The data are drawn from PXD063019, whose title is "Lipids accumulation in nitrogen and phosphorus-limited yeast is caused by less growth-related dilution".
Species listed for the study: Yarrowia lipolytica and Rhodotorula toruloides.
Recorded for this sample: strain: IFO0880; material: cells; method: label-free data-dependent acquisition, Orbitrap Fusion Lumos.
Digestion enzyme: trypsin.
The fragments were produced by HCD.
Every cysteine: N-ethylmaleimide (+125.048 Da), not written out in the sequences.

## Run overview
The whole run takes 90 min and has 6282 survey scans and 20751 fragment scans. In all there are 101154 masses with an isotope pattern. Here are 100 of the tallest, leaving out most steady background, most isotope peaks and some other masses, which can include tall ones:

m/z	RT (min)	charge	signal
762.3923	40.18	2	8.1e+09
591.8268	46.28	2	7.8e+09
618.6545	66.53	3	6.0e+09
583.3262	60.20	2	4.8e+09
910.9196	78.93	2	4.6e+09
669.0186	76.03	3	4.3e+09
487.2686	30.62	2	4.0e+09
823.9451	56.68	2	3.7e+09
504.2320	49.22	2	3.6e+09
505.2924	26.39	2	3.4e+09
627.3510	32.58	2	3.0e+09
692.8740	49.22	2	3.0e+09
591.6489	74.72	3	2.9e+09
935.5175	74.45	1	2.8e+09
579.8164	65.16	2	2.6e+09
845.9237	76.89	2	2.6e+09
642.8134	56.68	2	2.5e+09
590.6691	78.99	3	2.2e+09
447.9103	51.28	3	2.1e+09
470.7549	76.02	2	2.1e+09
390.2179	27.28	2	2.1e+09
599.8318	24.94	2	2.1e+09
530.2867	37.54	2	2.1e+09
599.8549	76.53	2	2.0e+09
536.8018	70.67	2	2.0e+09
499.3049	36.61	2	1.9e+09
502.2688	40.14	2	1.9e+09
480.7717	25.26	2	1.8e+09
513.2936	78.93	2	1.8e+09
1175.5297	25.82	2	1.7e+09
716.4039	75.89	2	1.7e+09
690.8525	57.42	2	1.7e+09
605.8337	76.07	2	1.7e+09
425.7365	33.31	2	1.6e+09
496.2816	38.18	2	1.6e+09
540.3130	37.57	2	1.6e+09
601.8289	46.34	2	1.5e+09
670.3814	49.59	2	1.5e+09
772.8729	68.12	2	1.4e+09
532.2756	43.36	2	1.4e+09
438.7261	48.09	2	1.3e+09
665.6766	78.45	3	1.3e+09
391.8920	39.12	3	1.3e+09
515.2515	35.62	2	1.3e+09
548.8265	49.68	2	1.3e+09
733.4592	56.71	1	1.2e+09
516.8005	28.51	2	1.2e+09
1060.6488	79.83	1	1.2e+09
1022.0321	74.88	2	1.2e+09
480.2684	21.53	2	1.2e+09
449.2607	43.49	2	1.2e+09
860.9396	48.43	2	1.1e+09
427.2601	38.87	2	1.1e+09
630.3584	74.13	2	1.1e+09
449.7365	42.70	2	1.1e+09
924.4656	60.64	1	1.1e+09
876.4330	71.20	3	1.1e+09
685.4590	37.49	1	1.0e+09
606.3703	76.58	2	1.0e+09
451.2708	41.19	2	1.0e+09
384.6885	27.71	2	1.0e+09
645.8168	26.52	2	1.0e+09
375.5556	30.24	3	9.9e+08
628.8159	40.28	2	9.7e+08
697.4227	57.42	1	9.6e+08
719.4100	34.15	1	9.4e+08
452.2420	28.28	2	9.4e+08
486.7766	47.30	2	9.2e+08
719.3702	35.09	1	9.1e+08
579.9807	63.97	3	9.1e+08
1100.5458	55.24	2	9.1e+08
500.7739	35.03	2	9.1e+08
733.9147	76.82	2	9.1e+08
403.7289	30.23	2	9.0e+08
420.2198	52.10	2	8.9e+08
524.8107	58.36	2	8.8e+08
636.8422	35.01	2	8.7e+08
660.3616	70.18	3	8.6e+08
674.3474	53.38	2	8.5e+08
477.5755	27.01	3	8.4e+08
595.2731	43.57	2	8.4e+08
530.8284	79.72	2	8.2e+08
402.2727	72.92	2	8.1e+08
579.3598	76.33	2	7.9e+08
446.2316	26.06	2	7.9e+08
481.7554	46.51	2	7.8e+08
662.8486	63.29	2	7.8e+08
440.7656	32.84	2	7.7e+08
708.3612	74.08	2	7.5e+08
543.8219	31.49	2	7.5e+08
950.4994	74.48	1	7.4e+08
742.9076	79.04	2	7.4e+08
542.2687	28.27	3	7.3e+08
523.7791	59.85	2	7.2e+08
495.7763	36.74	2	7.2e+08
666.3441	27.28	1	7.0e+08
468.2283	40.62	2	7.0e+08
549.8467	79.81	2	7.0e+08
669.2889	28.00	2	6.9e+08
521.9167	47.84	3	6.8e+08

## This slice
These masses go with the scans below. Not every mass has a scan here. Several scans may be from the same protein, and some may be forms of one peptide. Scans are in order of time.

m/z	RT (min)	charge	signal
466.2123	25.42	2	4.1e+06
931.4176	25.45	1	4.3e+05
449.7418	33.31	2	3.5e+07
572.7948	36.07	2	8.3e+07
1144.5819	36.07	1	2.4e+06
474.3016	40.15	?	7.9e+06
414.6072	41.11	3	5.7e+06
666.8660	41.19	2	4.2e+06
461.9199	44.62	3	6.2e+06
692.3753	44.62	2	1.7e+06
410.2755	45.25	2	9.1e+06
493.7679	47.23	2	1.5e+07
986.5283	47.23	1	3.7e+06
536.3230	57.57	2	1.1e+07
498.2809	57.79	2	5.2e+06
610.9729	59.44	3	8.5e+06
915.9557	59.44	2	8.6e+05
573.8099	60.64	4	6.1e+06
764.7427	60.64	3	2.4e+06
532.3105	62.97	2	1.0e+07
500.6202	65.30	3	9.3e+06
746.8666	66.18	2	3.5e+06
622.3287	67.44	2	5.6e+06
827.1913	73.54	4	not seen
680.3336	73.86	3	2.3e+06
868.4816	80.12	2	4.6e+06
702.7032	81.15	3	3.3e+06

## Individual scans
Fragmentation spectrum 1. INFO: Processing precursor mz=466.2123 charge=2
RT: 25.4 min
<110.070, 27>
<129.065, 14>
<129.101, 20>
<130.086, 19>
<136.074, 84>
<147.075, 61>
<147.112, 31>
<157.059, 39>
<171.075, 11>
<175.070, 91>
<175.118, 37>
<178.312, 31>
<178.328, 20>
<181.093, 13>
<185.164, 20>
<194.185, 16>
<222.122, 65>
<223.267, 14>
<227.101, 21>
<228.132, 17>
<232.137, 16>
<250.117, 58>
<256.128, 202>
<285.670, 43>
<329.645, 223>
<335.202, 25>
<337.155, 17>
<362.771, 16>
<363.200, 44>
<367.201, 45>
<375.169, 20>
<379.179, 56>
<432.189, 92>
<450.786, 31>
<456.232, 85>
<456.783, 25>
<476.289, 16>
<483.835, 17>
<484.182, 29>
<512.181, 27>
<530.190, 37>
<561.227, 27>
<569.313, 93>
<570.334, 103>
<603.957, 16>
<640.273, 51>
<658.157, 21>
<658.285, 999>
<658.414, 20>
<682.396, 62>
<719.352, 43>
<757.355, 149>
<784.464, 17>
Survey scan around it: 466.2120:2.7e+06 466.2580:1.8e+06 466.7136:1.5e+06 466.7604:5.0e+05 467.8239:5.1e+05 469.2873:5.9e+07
Leading candidate: SSVPEGCK, 0.99
Marked peaks: 129.101 (y1-H2O), 130.086 (y1-NH3), 147.075 (a2), 147.112 (y1), 157.059 (b2-H2O), 175.070 (b2), 227.101 (int PE), 256.128 (b3-H2O), 329.645 (y5^2+), 375.169 (y2), 379.179 (y6^2+), 432.189 (y3), 512.181 (int PEGC), 561.227 (y4), 640.273 (y5-H2O), 658.285 (y5), 757.355 (y6)

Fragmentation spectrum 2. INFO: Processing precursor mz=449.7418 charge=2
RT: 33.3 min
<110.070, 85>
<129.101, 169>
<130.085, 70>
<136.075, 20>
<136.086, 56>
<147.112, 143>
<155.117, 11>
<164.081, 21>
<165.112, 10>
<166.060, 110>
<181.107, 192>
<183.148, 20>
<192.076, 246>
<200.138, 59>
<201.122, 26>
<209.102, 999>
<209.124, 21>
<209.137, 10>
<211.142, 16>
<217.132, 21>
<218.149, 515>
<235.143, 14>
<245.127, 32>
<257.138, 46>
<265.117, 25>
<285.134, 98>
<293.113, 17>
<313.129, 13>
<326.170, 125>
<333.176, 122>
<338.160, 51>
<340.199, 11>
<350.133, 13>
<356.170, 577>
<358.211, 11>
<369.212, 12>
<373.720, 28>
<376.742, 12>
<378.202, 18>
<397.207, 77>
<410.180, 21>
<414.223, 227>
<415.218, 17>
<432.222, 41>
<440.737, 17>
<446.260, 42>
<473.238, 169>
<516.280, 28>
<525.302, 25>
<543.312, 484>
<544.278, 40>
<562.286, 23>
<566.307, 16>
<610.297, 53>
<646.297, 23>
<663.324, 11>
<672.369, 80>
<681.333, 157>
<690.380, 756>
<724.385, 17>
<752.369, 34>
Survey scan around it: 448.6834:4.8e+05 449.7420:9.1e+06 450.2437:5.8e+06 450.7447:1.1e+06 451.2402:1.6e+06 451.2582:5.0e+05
Leading candidate: AHFPLDAK, 0.99
Marked peaks: 110.070 (Imm-H), 129.101 (y1-H2O), 130.085 (y1-NH3), 147.112 (y1), 181.107 (a2), 183.148 (int PL-CO), 200.138 (y2-H2O), 201.122 (y2-NH3), 209.102 (b2), 211.142 (int PL), 217.132 (int FP-CO), 218.149 (y2), 245.127 (int FP), 257.138 (int HF-CO), 285.134 (int HF), 326.170 (int PLD), 333.176 (y3), 338.160 (b3-H2O), 356.170 (b3), 358.211 (int FPL), 397.207 (int PLDA), 414.223 (y7^2+), 440.737 (precursor-H2O^2+), 446.260 (y4), 473.238 (int FPLD), 525.302 (y5-H2O), 543.312 (y5), 566.307 (b5), 663.324 (b6-H2O), 672.369 (y6-H2O), 681.333 (b6), 690.380 (y6), 752.369 (b7)

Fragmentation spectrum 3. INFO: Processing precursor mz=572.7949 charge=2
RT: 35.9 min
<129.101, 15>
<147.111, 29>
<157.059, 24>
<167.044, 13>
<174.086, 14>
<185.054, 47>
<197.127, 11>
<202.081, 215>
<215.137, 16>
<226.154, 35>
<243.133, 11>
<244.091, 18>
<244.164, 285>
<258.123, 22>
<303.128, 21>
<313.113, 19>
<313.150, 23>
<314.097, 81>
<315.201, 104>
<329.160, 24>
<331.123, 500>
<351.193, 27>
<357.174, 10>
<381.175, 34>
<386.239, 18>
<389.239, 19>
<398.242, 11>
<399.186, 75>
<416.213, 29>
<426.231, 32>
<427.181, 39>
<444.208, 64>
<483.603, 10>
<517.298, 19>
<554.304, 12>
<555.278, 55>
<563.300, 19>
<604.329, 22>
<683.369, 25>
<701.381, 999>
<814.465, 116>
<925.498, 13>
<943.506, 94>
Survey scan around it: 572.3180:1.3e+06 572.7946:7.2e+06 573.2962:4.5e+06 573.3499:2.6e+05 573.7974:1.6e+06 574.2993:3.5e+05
Leading candidate: SNEIPSGALEK, 0.99
Marked peaks: 129.101 (y1-H2O), 147.111 (y1), 174.086 (a2), 185.054 (b2-NH3), 202.081 (b2), 215.137 (int EI-CO), 243.133 (int EI), 244.091 (int NE), 303.128 (a3), 313.113 (b3-H2O), 313.150 (int PSGA), 314.097 (b3-NH3), 331.123 (b3), 351.193 (y7^2+), 357.174 (int NEI), 389.239 (y3), 416.213 (a4), 426.231 (int PSGAL), 427.181 (b4-NH3), 444.208 (b4), 517.298 (y5), 555.278 (int PSGALE), 604.329 (y6), 683.369 (y7-H2O), 701.381 (y7), 814.465 (y8), 925.498 (y9-H2O), 943.506 (y9)

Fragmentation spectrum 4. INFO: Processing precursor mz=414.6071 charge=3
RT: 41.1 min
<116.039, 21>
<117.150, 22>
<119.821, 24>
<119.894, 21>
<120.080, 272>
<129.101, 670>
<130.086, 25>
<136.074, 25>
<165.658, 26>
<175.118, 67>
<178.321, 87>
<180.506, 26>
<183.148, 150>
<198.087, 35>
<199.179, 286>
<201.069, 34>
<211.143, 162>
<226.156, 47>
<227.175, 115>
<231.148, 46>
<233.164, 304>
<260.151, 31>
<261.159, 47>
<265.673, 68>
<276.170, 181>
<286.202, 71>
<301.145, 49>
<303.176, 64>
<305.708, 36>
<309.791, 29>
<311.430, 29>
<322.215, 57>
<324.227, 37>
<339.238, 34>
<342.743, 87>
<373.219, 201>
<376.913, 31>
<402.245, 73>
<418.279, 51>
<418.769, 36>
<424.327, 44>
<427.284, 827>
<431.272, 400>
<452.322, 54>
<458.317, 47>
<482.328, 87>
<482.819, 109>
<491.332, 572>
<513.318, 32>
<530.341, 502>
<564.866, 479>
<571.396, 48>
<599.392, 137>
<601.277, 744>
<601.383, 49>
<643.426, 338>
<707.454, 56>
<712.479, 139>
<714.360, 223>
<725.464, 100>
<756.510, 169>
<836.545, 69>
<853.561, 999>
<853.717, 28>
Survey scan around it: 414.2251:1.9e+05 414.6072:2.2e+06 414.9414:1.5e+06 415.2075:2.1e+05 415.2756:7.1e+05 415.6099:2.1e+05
Leading candidate: LFKPLLVQRK, 0.99
Marked peaks: 120.080 (Imm-F), 129.101 (y1-H2O), 130.086 (y1-NH3), 183.148 (int PL-CO), 199.179 (int LL-CO), 211.143 (int PL), 226.156 (int KP), 227.175 (int LL), 233.164 (a2), 261.159 (b2), 265.673 (y4^2+), 276.170 (int FK), 322.215 (y5^2+), 324.227 (int PLL), 339.238 (int KPL), 376.913 (y9^3+), 418.769 (y7-NH3^2+), 427.284 (y7^2+), 431.272 (y3), 452.322 (int KPLL), 482.819 (y8-NH3^2+), 491.332 (y8^2+), 513.318 (y4-NH3), 530.341 (y4), 564.866 (y9^2+), 571.396 (a5), 599.392 (b5), 643.426 (y5), 707.454 (int PLLVQR), 712.479 (b6), 756.510 (y6), 853.561 (y7)

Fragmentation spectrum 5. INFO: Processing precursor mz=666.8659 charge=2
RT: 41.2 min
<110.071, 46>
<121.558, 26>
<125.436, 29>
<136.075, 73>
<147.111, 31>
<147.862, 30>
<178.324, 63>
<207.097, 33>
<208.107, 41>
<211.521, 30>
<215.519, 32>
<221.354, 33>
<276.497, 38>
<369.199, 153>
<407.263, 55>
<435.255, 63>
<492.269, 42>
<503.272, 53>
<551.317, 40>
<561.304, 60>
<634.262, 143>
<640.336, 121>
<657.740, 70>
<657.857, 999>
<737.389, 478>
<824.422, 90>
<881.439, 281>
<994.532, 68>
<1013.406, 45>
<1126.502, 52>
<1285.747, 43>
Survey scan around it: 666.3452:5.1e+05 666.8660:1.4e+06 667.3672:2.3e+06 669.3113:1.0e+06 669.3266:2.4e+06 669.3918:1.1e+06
Leading candidate: QPLLGSPPPPSSR, 0.90
Marked peaks: 208.107 (b2-H2O), 369.199 (y7^2+), 435.255 (b4-NH3), 640.336 (y6), 657.857 (precursor-H2O^2+), 737.389 (y7), 824.422 (y8), 881.439 (y9), 994.532 (y10)

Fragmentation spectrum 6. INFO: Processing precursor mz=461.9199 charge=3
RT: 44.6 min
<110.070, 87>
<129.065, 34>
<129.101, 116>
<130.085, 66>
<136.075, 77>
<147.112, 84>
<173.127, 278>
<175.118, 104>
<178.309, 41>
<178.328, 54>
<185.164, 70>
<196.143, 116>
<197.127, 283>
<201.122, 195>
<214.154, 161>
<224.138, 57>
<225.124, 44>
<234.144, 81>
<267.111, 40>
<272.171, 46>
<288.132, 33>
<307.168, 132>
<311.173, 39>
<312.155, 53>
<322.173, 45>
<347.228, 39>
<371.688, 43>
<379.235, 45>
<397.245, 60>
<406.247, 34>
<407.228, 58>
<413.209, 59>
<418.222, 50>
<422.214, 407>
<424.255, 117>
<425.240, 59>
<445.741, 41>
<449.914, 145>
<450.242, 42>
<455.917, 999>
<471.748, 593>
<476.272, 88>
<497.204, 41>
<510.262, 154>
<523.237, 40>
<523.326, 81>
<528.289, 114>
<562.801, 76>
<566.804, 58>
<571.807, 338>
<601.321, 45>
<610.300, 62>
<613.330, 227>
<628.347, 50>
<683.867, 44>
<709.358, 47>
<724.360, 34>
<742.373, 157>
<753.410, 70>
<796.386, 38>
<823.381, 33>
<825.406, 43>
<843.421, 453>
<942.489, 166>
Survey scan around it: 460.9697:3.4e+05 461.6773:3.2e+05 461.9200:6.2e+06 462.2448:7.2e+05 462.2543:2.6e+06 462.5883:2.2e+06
Leading candidate: QLSLVTEHELSK, 0.99
Marked peaks: 110.070 (Imm-H), 129.101 (y1-H2O), 130.085 (y1-NH3), 147.112 (y1), 173.127 (int LS-CO), 201.122 (int LS), 214.154 (a2), 224.138 (b2-H2O), 225.124 (b2-NH3), 234.144 (y2), 307.168 (y5^2+), 311.173 (b3-H2O), 312.155 (b3-NH3), 347.228 (y3), 371.688 (y6^2+), 413.209 (y7-H2O^2+), 422.214 (y7^2+), 424.255 (b4-H2O), 425.240 (b4-NH3), 445.741 (b8-H2O^2+), 455.917 (precursor-H2O^3+), 471.748 (y8^2+), 476.272 (y4), 510.262 (b9-H2O^2+), 523.326 (b5-H2O), 528.289 (y9^2+), 562.801 (y10-H2O^2+), 566.804 (b10-H2O^2+), 571.807 (y10^2+), 613.330 (y5), 628.347 (y11^2+), 724.360 (y6-H2O), 742.373 (y6), 753.410 (b7-H2O), 825.406 (y7-H2O), 843.421 (y7), 942.489 (y8)

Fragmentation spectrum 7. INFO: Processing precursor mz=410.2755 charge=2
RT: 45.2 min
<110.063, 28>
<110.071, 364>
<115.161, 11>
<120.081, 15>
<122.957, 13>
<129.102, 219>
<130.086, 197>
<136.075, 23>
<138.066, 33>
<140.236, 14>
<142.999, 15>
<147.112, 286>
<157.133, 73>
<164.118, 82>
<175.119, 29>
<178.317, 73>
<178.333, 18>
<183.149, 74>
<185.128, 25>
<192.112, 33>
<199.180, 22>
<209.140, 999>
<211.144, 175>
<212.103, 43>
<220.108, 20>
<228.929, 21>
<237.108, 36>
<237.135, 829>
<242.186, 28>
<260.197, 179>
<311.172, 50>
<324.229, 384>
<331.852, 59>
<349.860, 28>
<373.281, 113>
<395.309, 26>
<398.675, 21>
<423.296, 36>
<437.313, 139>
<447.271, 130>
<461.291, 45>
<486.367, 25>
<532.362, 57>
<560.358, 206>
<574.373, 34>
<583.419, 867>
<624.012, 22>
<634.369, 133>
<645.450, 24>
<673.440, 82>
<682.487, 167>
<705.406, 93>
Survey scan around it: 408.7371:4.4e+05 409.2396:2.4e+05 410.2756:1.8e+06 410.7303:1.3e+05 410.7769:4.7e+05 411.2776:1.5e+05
Leading candidate: HVPLLLK, 0.99
Marked peaks: 110.071 (Imm-H), 129.102 (y1-H2O), 130.086 (y1-NH3), 147.112 (y1), 183.149 (int PL-CO), 209.140 (a2), 211.144 (int PL), 237.135 (b2), 242.186 (y2-H2O), 260.197 (y2), 324.229 (int PLL), 373.281 (y3), 423.296 (int VPLL), 437.313 (int PLLL), 447.271 (b4), 486.367 (y4), 532.362 (a5), 560.358 (b5), 583.419 (y5), 645.450 (a6), 673.440 (b6), 682.487 (y6)

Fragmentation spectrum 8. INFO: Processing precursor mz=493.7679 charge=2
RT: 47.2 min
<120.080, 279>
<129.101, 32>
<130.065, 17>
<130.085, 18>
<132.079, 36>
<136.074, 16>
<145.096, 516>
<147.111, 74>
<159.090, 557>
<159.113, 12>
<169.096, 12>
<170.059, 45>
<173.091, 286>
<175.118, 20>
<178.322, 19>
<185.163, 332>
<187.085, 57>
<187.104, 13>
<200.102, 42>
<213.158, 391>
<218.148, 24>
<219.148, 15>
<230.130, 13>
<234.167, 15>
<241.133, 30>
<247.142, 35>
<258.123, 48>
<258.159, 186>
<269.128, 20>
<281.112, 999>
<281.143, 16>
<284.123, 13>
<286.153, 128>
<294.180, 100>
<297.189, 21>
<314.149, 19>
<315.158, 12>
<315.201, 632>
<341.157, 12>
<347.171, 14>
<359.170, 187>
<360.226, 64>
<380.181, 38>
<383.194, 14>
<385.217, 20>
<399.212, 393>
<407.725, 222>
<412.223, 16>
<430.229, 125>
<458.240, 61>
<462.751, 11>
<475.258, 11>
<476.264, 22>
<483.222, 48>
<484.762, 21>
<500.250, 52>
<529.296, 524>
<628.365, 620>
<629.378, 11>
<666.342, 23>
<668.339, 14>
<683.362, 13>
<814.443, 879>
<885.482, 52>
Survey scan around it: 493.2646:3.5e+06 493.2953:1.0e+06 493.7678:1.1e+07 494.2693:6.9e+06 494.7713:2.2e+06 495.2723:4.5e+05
Leading candidate: TAWVVDPAK, 0.99
Marked peaks: 129.101 (y1-H2O), 130.085 (y1-NH3), 145.096 (a2), 147.111 (y1), 159.090 (Imm-W), 169.096 (int PA), 173.091 (b2), 218.148 (y2), 230.130 (int AW-CO), 258.123 (int AW), 258.159 (int WV-CO), 284.123 (int DPA), 286.153 (int WV), 297.189 (y3-H2O), 315.201 (y3), 341.157 (b3-H2O), 359.170 (b3), 383.194 (int VDPA), 399.212 (y7-NH3^2+), 407.725 (y7^2+), 412.223 (y4-H2O), 430.229 (y4), 458.240 (b4), 484.762 (precursor-H2O^2+), 500.250 (int WVVD), 529.296 (y5), 628.365 (y6), 814.443 (y7), 885.482 (y8)

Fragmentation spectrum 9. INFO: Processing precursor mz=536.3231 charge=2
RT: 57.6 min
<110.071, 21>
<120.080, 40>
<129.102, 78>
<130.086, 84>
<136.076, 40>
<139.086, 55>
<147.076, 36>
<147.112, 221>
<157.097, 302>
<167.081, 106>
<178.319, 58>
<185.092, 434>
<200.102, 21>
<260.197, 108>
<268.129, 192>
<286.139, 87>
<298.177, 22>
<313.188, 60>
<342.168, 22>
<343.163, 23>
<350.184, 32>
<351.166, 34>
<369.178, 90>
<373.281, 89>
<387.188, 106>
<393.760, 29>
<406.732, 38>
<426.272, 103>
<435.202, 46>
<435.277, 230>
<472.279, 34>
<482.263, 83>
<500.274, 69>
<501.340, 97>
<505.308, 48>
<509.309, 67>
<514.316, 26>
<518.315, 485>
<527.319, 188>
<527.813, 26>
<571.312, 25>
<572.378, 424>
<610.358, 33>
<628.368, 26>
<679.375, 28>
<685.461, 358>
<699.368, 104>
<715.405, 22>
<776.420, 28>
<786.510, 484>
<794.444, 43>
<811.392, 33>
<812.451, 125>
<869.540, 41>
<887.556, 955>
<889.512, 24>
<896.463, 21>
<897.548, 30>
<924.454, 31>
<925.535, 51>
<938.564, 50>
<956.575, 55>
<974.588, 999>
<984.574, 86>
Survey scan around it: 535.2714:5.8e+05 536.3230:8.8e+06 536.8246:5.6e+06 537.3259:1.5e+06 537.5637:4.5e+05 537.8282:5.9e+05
Leading candidate: PSTTIAQLIK, 0.99
Marked peaks: 129.102 (y1-H2O), 130.086 (y1-NH3), 147.112 (y1), 157.097 (a2), 167.081 (b2-H2O), 185.092 (b2), 200.102 (int AQ), 260.197 (y2), 268.129 (b3-H2O), 286.139 (b3), 313.188 (int IAQ), 369.178 (b4-H2O), 373.281 (y3), 387.188 (b4), 393.760 (y7^2+), 426.272 (int IAQL), 435.277 (y8-H2O^2+), 472.279 (a5), 482.263 (b5-H2O), 500.274 (b5), 501.340 (y4), 527.319 (precursor-H2O^2+), 527.813 (precursor-NH3^2+), 571.312 (b6), 572.378 (y5), 685.461 (y6), 699.368 (b7), 786.510 (y7), 794.444 (b8-H2O), 812.451 (b8), 869.540 (y8-H2O), 887.556 (y8), 925.535 (b9), 956.575 (y9-H2O), 974.588 (y9)

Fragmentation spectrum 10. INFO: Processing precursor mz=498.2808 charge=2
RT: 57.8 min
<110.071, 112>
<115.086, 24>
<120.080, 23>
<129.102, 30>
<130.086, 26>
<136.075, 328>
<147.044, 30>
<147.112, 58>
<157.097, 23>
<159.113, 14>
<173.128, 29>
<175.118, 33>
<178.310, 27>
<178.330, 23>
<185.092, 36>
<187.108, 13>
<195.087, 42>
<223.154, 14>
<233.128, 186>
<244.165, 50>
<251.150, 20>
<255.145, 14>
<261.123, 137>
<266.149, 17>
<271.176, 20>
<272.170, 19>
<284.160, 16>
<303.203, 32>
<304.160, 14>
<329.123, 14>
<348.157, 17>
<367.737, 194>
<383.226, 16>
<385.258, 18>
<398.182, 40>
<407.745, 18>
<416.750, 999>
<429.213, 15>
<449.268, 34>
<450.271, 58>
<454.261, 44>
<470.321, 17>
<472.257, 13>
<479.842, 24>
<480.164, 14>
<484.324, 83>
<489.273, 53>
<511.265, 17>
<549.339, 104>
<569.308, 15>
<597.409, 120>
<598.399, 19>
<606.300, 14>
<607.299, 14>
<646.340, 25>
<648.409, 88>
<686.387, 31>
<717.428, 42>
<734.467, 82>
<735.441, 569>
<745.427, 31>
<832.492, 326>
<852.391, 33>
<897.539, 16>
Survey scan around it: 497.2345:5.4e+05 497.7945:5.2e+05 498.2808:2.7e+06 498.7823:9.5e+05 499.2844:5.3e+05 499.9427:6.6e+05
Leading candidate: YPSVVFGVK, 0.99
Marked peaks: 120.080 (Imm-F), 129.102 (y1-H2O), 130.086 (y1-NH3), 136.075 (Imm-Y), 147.112 (y1), 157.097 (int GV), 159.113 (int SV-CO), 185.092 (int PS), 187.108 (int SV), 233.128 (a2), 261.123 (b2), 266.149 (int PSV-H2O), 284.160 (int PSV), 303.203 (y3), 348.157 (b3), 383.226 (int PSVV), 407.745 (y8-H2O^2+), 416.750 (y8^2+), 429.213 (b4-H2O), 450.271 (y4), 489.273 (precursor-H2O^2+), 549.339 (y5), 648.409 (y6), 717.428 (y7-H2O), 735.441 (y7), 832.492 (y8)

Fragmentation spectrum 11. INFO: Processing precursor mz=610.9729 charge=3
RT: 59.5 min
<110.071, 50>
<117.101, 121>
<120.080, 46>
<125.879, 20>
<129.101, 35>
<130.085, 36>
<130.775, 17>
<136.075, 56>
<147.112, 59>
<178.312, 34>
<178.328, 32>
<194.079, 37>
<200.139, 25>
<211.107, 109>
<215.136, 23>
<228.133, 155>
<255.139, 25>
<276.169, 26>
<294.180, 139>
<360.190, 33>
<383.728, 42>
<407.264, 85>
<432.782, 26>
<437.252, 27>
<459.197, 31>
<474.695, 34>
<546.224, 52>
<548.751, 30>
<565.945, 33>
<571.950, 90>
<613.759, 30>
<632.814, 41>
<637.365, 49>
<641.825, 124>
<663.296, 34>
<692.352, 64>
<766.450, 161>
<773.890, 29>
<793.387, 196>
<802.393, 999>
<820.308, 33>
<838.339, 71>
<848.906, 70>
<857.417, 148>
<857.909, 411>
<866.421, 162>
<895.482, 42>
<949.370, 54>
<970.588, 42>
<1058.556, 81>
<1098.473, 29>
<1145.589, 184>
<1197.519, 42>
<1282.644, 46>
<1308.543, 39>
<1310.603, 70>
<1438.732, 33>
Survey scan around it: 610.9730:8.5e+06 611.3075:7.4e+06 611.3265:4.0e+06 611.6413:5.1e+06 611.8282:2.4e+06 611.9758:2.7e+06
Leading candidate: VQGYTHSYEPYVIFK, 0.99
Marked peaks: 110.071 (Imm-H), 120.080 (Imm-F), 129.101 (y1-H2O), 130.085 (y1-NH3), 136.075 (Imm-Y), 147.112 (y1), 200.139 (a2), 211.107 (b2-NH3), 228.133 (b2), 276.169 (y2-H2O), 294.180 (y2), 360.190 (int PYV), 383.728 (y6^2+), 407.264 (y3), 459.197 (int GYTH), 632.814 (y10-H2O^2+), 641.825 (y10^2+), 663.296 (b11^2+), 692.352 (y11^2+), 766.450 (y6), 773.890 (y12^2+), 793.387 (y13-H2O^2+), 802.393 (y13^2+), 857.417 (y14-H2O^2+), 857.909 (y14-NH3^2+), 866.421 (y14^2+), 895.482 (y7), 1058.556 (y8), 1145.589 (y9), 1282.644 (y10), 1308.543 (b11-NH3)

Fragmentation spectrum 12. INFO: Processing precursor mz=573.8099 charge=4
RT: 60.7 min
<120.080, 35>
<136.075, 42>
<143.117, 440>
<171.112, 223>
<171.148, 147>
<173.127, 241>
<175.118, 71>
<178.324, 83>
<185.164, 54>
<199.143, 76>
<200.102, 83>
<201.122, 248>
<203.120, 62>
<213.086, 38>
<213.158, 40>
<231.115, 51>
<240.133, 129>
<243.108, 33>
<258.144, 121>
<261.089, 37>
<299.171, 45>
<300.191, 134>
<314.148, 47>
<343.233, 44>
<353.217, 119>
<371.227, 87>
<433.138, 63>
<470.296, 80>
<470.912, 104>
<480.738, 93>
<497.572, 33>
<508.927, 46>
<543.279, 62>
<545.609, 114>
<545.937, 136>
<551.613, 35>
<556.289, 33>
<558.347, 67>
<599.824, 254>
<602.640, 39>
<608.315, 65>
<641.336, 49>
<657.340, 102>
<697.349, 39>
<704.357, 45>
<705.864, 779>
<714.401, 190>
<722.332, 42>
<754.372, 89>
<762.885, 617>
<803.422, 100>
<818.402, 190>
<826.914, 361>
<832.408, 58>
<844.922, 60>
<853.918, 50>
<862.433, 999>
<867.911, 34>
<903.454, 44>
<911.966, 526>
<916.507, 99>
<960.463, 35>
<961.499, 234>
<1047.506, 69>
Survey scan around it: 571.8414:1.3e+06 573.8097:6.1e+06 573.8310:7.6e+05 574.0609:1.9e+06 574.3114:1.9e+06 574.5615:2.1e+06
Leading candidate: AVSLVVAQNPDLFHQDNIRR, 0.99
Marked peaks: 120.080 (Imm-F), 143.117 (a2), 171.112 (b2), 171.148 (int VV-CO), 173.127 (int SL-CO), 175.118 (y1), 185.164 (int LV-CO), 199.143 (int VV), 200.102 (int AQ), 201.122 (int SL), 213.086 (int PD), 213.158 (int LV), 240.133 (b3-H2O), 243.108 (int QN), 258.144 (b3), 299.171 (int VAQ), 300.191 (int VSL), 314.148 (int AQN), 343.233 (a4), 353.217 (b4-H2O), 371.227 (b4), 470.296 (b5), 470.912 (y11^3+), 508.927 (y12^3+), 543.279 (y8^2+), 551.613 (y13^3+), 558.347 (y4), 599.824 (y9^2+), 608.315 (y15^3+), 641.336 (y16^3+), 657.340 (y10^2+), 697.349 (y11-NH3^2+), 705.864 (y11^2+), 754.372 (y12-NH3^2+), 762.885 (y12^2+), 818.402 (y13-NH3^2+), 826.914 (y13^2+), 853.918 (y14-NH3^2+), 862.433 (y14^2+), 903.454 (y15-NH3^2+), 911.966 (y15^2+), 961.499 (y16^2+)

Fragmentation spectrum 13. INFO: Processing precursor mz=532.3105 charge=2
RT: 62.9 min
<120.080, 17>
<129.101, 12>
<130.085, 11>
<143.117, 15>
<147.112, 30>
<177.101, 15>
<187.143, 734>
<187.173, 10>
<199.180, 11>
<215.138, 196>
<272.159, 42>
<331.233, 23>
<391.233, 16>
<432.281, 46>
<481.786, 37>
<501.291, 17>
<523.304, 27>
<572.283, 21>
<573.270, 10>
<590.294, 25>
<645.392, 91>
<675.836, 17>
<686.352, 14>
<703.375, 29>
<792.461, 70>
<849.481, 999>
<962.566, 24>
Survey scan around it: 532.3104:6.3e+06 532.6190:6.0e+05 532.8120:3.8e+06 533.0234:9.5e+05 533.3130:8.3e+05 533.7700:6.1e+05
Leading candidate: TLGFNVTAIK, 0.99
Marked peaks: 120.080 (Imm-F), 129.101 (y1-H2O), 130.085 (y1-NH3), 147.112 (y1), 187.143 (a2), 215.138 (b2), 272.159 (b3), 331.233 (y3), 432.281 (y4), 481.786 (y9^2+), 523.304 (precursor-H2O^2+), 645.392 (y6), 792.461 (y7), 849.481 (y8), 962.566 (y9)

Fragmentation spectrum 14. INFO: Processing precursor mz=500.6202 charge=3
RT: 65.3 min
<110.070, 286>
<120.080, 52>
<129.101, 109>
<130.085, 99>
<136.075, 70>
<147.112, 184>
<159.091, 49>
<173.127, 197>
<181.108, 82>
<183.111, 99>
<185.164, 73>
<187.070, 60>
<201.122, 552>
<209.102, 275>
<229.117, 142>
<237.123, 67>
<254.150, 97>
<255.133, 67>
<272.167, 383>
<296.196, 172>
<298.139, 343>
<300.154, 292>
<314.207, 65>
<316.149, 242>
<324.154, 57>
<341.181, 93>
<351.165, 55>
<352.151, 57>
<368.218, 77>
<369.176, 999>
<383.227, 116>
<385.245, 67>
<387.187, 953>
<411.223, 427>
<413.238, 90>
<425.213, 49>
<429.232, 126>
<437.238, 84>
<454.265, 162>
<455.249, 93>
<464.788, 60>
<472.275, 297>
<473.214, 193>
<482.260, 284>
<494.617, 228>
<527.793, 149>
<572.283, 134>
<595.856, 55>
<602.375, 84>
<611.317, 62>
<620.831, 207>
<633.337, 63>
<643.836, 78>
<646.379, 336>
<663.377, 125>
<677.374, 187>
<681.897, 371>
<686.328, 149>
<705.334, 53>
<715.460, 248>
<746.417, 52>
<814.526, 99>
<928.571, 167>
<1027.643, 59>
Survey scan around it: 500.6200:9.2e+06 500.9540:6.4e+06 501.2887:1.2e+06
Leading candidate: HATYVNVLRWLK, 0.99
Marked peaks: 110.070 (Imm-H), 129.101 (y1-H2O), 130.085 (y1-NH3), 136.075 (Imm-Y), 147.112 (y1), 159.091 (Imm-W), 181.108 (a2), 209.102 (b2), 464.788 (y7^2+), 473.214 (b4), 494.617 (precursor-H2O^3+), 527.793 (b9^2+), 572.283 (b5), 595.856 (y9^2+), 602.375 (y4), 620.831 (b10^2+), 646.379 (y10^2+), 677.374 (b11^2+), 681.897 (y11^2+), 686.328 (b6), 715.460 (y5), 814.526 (y6), 928.571 (y7), 1027.643 (y8)

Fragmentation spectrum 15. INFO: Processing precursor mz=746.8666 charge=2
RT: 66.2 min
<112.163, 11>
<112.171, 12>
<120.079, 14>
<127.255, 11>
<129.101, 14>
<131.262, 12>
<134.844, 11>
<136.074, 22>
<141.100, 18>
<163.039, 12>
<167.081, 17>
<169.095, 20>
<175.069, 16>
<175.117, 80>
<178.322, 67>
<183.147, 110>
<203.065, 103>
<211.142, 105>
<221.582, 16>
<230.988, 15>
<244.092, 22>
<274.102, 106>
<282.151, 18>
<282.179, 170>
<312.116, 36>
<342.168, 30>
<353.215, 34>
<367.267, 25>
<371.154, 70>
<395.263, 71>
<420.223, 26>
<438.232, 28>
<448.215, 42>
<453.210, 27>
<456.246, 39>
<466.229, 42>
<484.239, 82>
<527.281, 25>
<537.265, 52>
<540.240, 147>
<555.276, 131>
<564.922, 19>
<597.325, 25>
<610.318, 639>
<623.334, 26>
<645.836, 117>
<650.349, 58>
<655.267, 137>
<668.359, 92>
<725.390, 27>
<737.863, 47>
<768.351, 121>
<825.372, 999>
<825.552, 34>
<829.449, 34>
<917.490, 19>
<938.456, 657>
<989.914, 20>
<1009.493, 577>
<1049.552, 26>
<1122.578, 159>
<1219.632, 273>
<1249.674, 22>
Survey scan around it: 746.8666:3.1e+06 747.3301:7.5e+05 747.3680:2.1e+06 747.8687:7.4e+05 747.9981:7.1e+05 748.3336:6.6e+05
Leading candidate: SDAPLALGLDSYDR, 0.99
Marked peaks: 136.074 (Imm-Y), 141.100 (int AP-CO), 169.095 (int AP), 175.069 (a2), 175.117 (y1), 183.147 (int PL-CO), 203.065 (b2), 211.142 (int PL), 274.102 (b3), 282.179 (int APL), 353.215 (int APLA), 371.154 (b4), 395.263 (int PLAL), 453.210 (y3), 456.246 (a5), 466.229 (b5-H2O), 484.239 (b5), 527.281 (a6), 537.265 (b6-H2O), 540.240 (y4), 555.276 (b6), 610.318 (y11^2+), 645.836 (y12^2+), 650.349 (b7-H2O), 655.267 (y5), 668.359 (b7), 737.863 (precursor-H2O^2+), 768.351 (y6), 825.372 (y7), 938.456 (y8), 1009.493 (y9), 1122.578 (y10), 1219.632 (y11)

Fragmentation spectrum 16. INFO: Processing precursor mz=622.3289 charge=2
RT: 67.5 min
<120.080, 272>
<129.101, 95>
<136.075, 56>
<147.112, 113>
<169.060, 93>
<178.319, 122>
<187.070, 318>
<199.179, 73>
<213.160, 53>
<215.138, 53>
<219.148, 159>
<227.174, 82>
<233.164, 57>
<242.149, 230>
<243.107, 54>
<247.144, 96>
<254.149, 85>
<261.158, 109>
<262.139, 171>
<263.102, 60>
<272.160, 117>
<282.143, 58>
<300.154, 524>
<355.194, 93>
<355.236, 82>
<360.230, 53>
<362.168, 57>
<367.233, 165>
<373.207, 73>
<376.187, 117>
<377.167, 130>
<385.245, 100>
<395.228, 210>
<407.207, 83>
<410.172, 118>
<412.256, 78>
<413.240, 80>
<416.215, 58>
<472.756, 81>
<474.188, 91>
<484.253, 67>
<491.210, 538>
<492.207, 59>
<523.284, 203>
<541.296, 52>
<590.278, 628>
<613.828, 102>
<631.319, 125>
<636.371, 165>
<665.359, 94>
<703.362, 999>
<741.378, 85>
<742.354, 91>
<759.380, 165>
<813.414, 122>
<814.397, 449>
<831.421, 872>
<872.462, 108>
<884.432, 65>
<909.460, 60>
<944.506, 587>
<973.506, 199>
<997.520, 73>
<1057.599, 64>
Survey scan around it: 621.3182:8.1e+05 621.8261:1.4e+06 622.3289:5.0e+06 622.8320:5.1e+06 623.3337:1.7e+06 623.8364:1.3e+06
Leading candidate: EGLLQLVNDDK, 0.99
Marked peaks: 129.101 (y1-H2O), 147.112 (y1), 169.060 (b2-H2O), 187.070 (b2), 199.179 (int LL-CO), 213.160 (int LV), 227.174 (int LL), 242.149 (int LQ), 262.139 (y2), 272.160 (a3), 282.143 (b3-H2O), 300.154 (b3), 355.236 (int LLQ), 377.167 (y3), 385.245 (a4), 395.228 (b4-H2O), 407.207 (y7-H2O^2+), 412.256 (int GLLQ), 413.240 (b4), 416.215 (y7^2+), 472.756 (y8^2+), 474.188 (y4-NH3), 491.210 (y4), 523.284 (b5-H2O), 541.296 (b5), 590.278 (y5), 636.371 (b6-H2O), 703.362 (y6), 813.414 (y7-H2O), 814.397 (y7-NH3), 831.421 (y7), 944.506 (y8)

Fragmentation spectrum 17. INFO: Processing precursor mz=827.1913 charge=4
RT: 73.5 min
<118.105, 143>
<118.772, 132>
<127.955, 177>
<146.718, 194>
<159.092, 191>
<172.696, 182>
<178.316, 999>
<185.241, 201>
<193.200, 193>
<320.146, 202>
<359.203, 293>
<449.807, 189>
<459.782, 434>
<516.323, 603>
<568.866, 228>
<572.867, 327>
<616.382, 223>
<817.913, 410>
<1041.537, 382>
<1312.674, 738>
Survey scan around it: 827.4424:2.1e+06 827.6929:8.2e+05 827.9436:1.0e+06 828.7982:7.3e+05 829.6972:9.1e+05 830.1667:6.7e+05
Leading candidate: RPSLHTILLLSPSTTTTSSPSSPSLAWQPSR, 0.60; or none of these, 0.40
Marked peaks: 159.092 (Imm-W), 359.203 (y3), 459.782 (b8^2+), 516.323 (b9^2+), 572.867 (b10^2+), 616.382 (b11^2+), 1312.674 (y12)

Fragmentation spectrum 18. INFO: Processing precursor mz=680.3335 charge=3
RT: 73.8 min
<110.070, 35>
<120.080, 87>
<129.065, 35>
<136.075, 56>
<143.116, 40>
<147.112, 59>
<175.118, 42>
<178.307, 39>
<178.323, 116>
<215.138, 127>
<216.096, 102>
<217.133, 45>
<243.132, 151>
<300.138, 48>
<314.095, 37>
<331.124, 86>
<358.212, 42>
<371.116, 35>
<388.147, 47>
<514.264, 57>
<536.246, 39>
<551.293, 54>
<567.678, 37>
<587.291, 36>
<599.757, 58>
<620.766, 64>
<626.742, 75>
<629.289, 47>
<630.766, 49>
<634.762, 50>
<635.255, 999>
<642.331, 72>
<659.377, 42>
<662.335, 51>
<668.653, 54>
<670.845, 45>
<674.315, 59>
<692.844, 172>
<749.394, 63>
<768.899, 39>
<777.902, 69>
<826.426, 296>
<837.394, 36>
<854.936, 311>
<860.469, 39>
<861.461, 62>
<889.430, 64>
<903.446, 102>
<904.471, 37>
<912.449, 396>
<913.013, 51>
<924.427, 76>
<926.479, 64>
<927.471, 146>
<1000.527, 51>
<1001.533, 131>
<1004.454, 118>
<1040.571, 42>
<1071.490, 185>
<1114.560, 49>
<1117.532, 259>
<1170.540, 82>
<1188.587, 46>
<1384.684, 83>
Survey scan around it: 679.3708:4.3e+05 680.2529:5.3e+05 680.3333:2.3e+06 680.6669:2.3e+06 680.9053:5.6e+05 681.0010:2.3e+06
Leading candidate: TNDGPGLTLVFSHAN[+0.9840]GFYK, 0.98
Marked peaks: 110.070 (Imm-H), 120.080 (Imm-F), 136.075 (Imm-Y), 147.112 (y1), 215.138 (int LT), 216.096 (b2), 314.095 (b3-NH3), 331.124 (b3), 371.116 (b4-NH3), 388.147 (b4), 514.264 (y4), 536.246 (y9^2+), 629.289 (y5), 642.331 (y11^2+), 692.844 (y12^2+), 749.394 (y13^2+), 768.899 (y14-H2O^2+), 777.902 (y14^2+), 826.426 (y15^2+), 837.394 (y7), 854.936 (y16^2+), 903.446 (y17-H2O^2+), 912.449 (y17^2+), 924.427 (y8), 1071.490 (y9), 1170.540 (y10), 1384.684 (y12)

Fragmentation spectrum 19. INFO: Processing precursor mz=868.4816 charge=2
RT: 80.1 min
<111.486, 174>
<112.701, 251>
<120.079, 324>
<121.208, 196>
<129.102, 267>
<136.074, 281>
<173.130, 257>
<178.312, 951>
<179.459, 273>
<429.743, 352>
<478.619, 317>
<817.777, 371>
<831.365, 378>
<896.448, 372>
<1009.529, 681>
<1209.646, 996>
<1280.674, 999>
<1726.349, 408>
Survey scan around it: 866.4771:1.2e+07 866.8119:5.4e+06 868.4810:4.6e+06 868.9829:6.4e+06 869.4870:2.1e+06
Leading candidate: LTQLASIITQTTGNFK, 0.90
Marked peaks: 120.079 (Imm-F), 129.102 (y1-H2O), 896.448 (y8), 1009.529 (y9), 1209.646 (y11), 1280.674 (y12)

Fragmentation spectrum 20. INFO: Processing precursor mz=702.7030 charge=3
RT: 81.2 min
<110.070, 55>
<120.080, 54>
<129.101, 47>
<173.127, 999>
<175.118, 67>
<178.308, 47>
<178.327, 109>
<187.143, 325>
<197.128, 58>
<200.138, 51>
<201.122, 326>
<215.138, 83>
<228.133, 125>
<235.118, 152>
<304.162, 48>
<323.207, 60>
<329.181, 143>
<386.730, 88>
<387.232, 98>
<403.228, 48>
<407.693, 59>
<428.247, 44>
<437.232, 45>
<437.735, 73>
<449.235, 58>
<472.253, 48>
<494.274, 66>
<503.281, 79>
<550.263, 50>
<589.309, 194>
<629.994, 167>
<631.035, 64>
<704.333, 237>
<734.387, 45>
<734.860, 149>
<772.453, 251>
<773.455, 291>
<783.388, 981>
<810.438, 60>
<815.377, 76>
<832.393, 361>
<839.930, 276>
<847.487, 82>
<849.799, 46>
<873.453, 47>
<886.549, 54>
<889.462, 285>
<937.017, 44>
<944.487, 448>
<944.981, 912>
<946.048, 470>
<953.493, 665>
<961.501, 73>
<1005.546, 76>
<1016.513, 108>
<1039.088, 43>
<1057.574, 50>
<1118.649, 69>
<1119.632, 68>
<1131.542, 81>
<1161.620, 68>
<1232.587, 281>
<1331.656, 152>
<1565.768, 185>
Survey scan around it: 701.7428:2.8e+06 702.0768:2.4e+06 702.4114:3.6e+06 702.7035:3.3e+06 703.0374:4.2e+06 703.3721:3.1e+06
Leading candidate: TVQVIPHVTDAIQDWVER, 0.99
Marked peaks: 110.070 (Imm-H), 173.127 (a2), 175.118 (y1), 200.138 (int VQ-CO), 201.122 (b2), 228.133 (int VQ), 235.118 (int PH), 304.162 (y2), 329.181 (b3), 403.228 (y3), 407.693 (y6-H2O^2+), 428.247 (b4), 550.263 (int PHVTD), 589.309 (y4), 704.333 (y5), 734.860 (y12^2+), 783.388 (y13^2+), 832.393 (y6), 839.930 (y14^2+), 889.462 (y15^2+), 944.487 (y16-H2O^2+), 944.981 (y16-NH3^2+), 953.493 (y16^2+), 1016.513 (y8), 1131.542 (y9), 1161.620 (b11), 1232.587 (y10), 1331.656 (y11), 1565.768 (y13)

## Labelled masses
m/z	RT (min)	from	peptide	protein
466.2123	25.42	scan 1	SSVPEGCK	BY PROTMAP: gi|647395945|emb|CDR37871.1| RHTO0S03e00496g1_1 [Rhodosporidium toruloides] (A0A0K3CIN2)
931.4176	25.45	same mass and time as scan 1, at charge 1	SSVPEGCK	BY PROTMAP: gi|647395945|emb|CDR37871.1| RHTO0S03e00496g1_1 [Rhodosporidium toruloides] (A0A0K3CIN2)
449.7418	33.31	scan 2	AHFPLDAK	Quinonprotein alcohol dehydrogenase-like superfamily (A0A2S9ZZ18)
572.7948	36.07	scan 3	SNEIPSGALEK	BY PROTMAP: gi|647395945|emb|CDR37871.1| RHTO0S03e00496g1_1 [Rhodosporidium toruloides] (A0A0K3CIN2)
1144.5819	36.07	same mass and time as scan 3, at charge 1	SNEIPSGALEK	BY PROTMAP: gi|647395945|emb|CDR37871.1| RHTO0S03e00496g1_1 [Rhodosporidium toruloides] (A0A0K3CIN2)
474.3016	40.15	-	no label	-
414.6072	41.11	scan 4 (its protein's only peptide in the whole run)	LFKPLLVQRK	Protein YOP1 (A0A2T0A8B6) (rests on one peptide)
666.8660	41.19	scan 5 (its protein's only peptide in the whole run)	QPLLGSPPPPSSR	STAS domain-containing protein (A0A2T0A610) (rests on one peptide)
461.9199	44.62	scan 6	QLSLVTEHELSK	Quinonprotein alcohol dehydrogenase-like superfamily (A0A2S9ZZ18)
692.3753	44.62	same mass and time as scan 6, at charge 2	QLSLVTEHELSK	Quinonprotein alcohol dehydrogenase-like superfamily (A0A2S9ZZ18)
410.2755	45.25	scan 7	HVPLLLK	CTP synthase (A0A061AP86)
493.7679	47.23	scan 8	TAWVVDPAK	BY PROTMAP: gi|647400449|emb|CDR45917.1| RHTO0S11e06326g1_1 [Rhodosporidium toruloides] (A0A0K3CRS2)
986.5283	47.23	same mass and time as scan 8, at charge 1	TAWVVDPAK	BY PROTMAP: gi|647400449|emb|CDR45917.1| RHTO0S11e06326g1_1 [Rhodosporidium toruloides] (A0A0K3CRS2)
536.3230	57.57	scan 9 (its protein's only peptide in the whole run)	PSTTIAQLIK	Rad60/SUMO-like domain-containing protein (A0A0K3CL61) (rests on one peptide)
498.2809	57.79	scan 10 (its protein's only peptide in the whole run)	YPSVVFGVK	FGENESH: predicted gene_7.251 protein (A0A0K3CHP1) (rests on one peptide)
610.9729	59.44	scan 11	VQGYTHSYEPYVIFK	Glycosyltransferase family 49 protein (A0A0K3CH86)
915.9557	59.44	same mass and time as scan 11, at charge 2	VQGYTHSYEPYVIFK	Glycosyltransferase family 49 protein (A0A0K3CH86)
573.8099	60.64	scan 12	AVSLVVAQNPDLFHQDNIRR	Sister chromatid cohesion protein (A0A0K3CQW4)
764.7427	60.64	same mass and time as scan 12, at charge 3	AVSLVVAQNPDLFHQDNIRR	Sister chromatid cohesion protein (A0A0K3CQW4)
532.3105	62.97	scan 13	TLGFNVTAIK	CTP synthase (A0A061AP86)
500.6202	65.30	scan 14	HATYVNVLRWLK	BY PROTMAP: gi|472584294|gb|EMS21888.1| Ras-related protein Rap-11A [Rhodosporidium toruloides NP11] (A0A061AGL0)
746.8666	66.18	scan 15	SDAPLALGLDSYDR	Sister chromatid cohesion protein (A0A0K3CQW4)
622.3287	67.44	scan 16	EGLLQLVNDDK	Glycosyltransferase family 49 protein (A0A0K3CH86)
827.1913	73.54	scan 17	RPSLHTILLLSPSTTTTSSPSSPSLAWQPSR (uncertain)	BY PROTMAP: gi|647400449|emb|CDR45917.1| RHTO0S11e06326g1_1 [Rhodosporidium toruloides] (A0A0K3CRS2), if the peptide is right
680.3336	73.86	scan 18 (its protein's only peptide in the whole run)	TNDGPGLTLVFSHAN[+0.9840]GFYK	Alpha/beta hydrolase family-domain containing protein (A0A0K3CGB7) (rests on one peptide)
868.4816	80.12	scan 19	LTQLASIITQTTGNFK	Sister chromatid cohesion protein (A0A0K3CQW4)
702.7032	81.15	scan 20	TVQVIPHVTDAIQDWVER	CTP synthase (A0A061AP86)

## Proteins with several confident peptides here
- Scans 1 and 3: 2 peptides of BY PROTMAP: gi|647395945|emb|CDR37871.1| RHTO0S03e00496g1_1 [Rhodosporidium toruloides] (FGENESH: predicted gene_8.51, A0A0K3CIN2). These scans cover residues 206-216 and 219-226 of its 681 residues.
- Scans 2 and 6: 2 peptides of Quinonprotein alcohol dehydrogenase-like superfamily (AAT19DRAFT_10521, A0A2S9ZZ18). These scans cover residues 20-27 and 69-80 of its 413 residues.
- Scans 7, 13 and 20: 3 peptides of CTP synthase (RHTO0S_04e04390g, A0A061AP86). These scans cover residues 29-38, 110-127 and 250-256 of its 600 residues.
- Scans 11 and 16: 2 peptides of Glycosyltransferase family 49 protein (FGENESH: predicted gene_9.291, A0A0K3CH86). These scans cover residues 387-397 and 428-442 of its 569 residues.
- Scans 12, 15 and 19: 3 peptides of Sister chromatid cohesion protein (FGENESH: predicted gene_14.261, A0A0K3CQW4). These scans cover residues 1208-1227, 1344-1359 and 1982-1995 of its 2042 residues.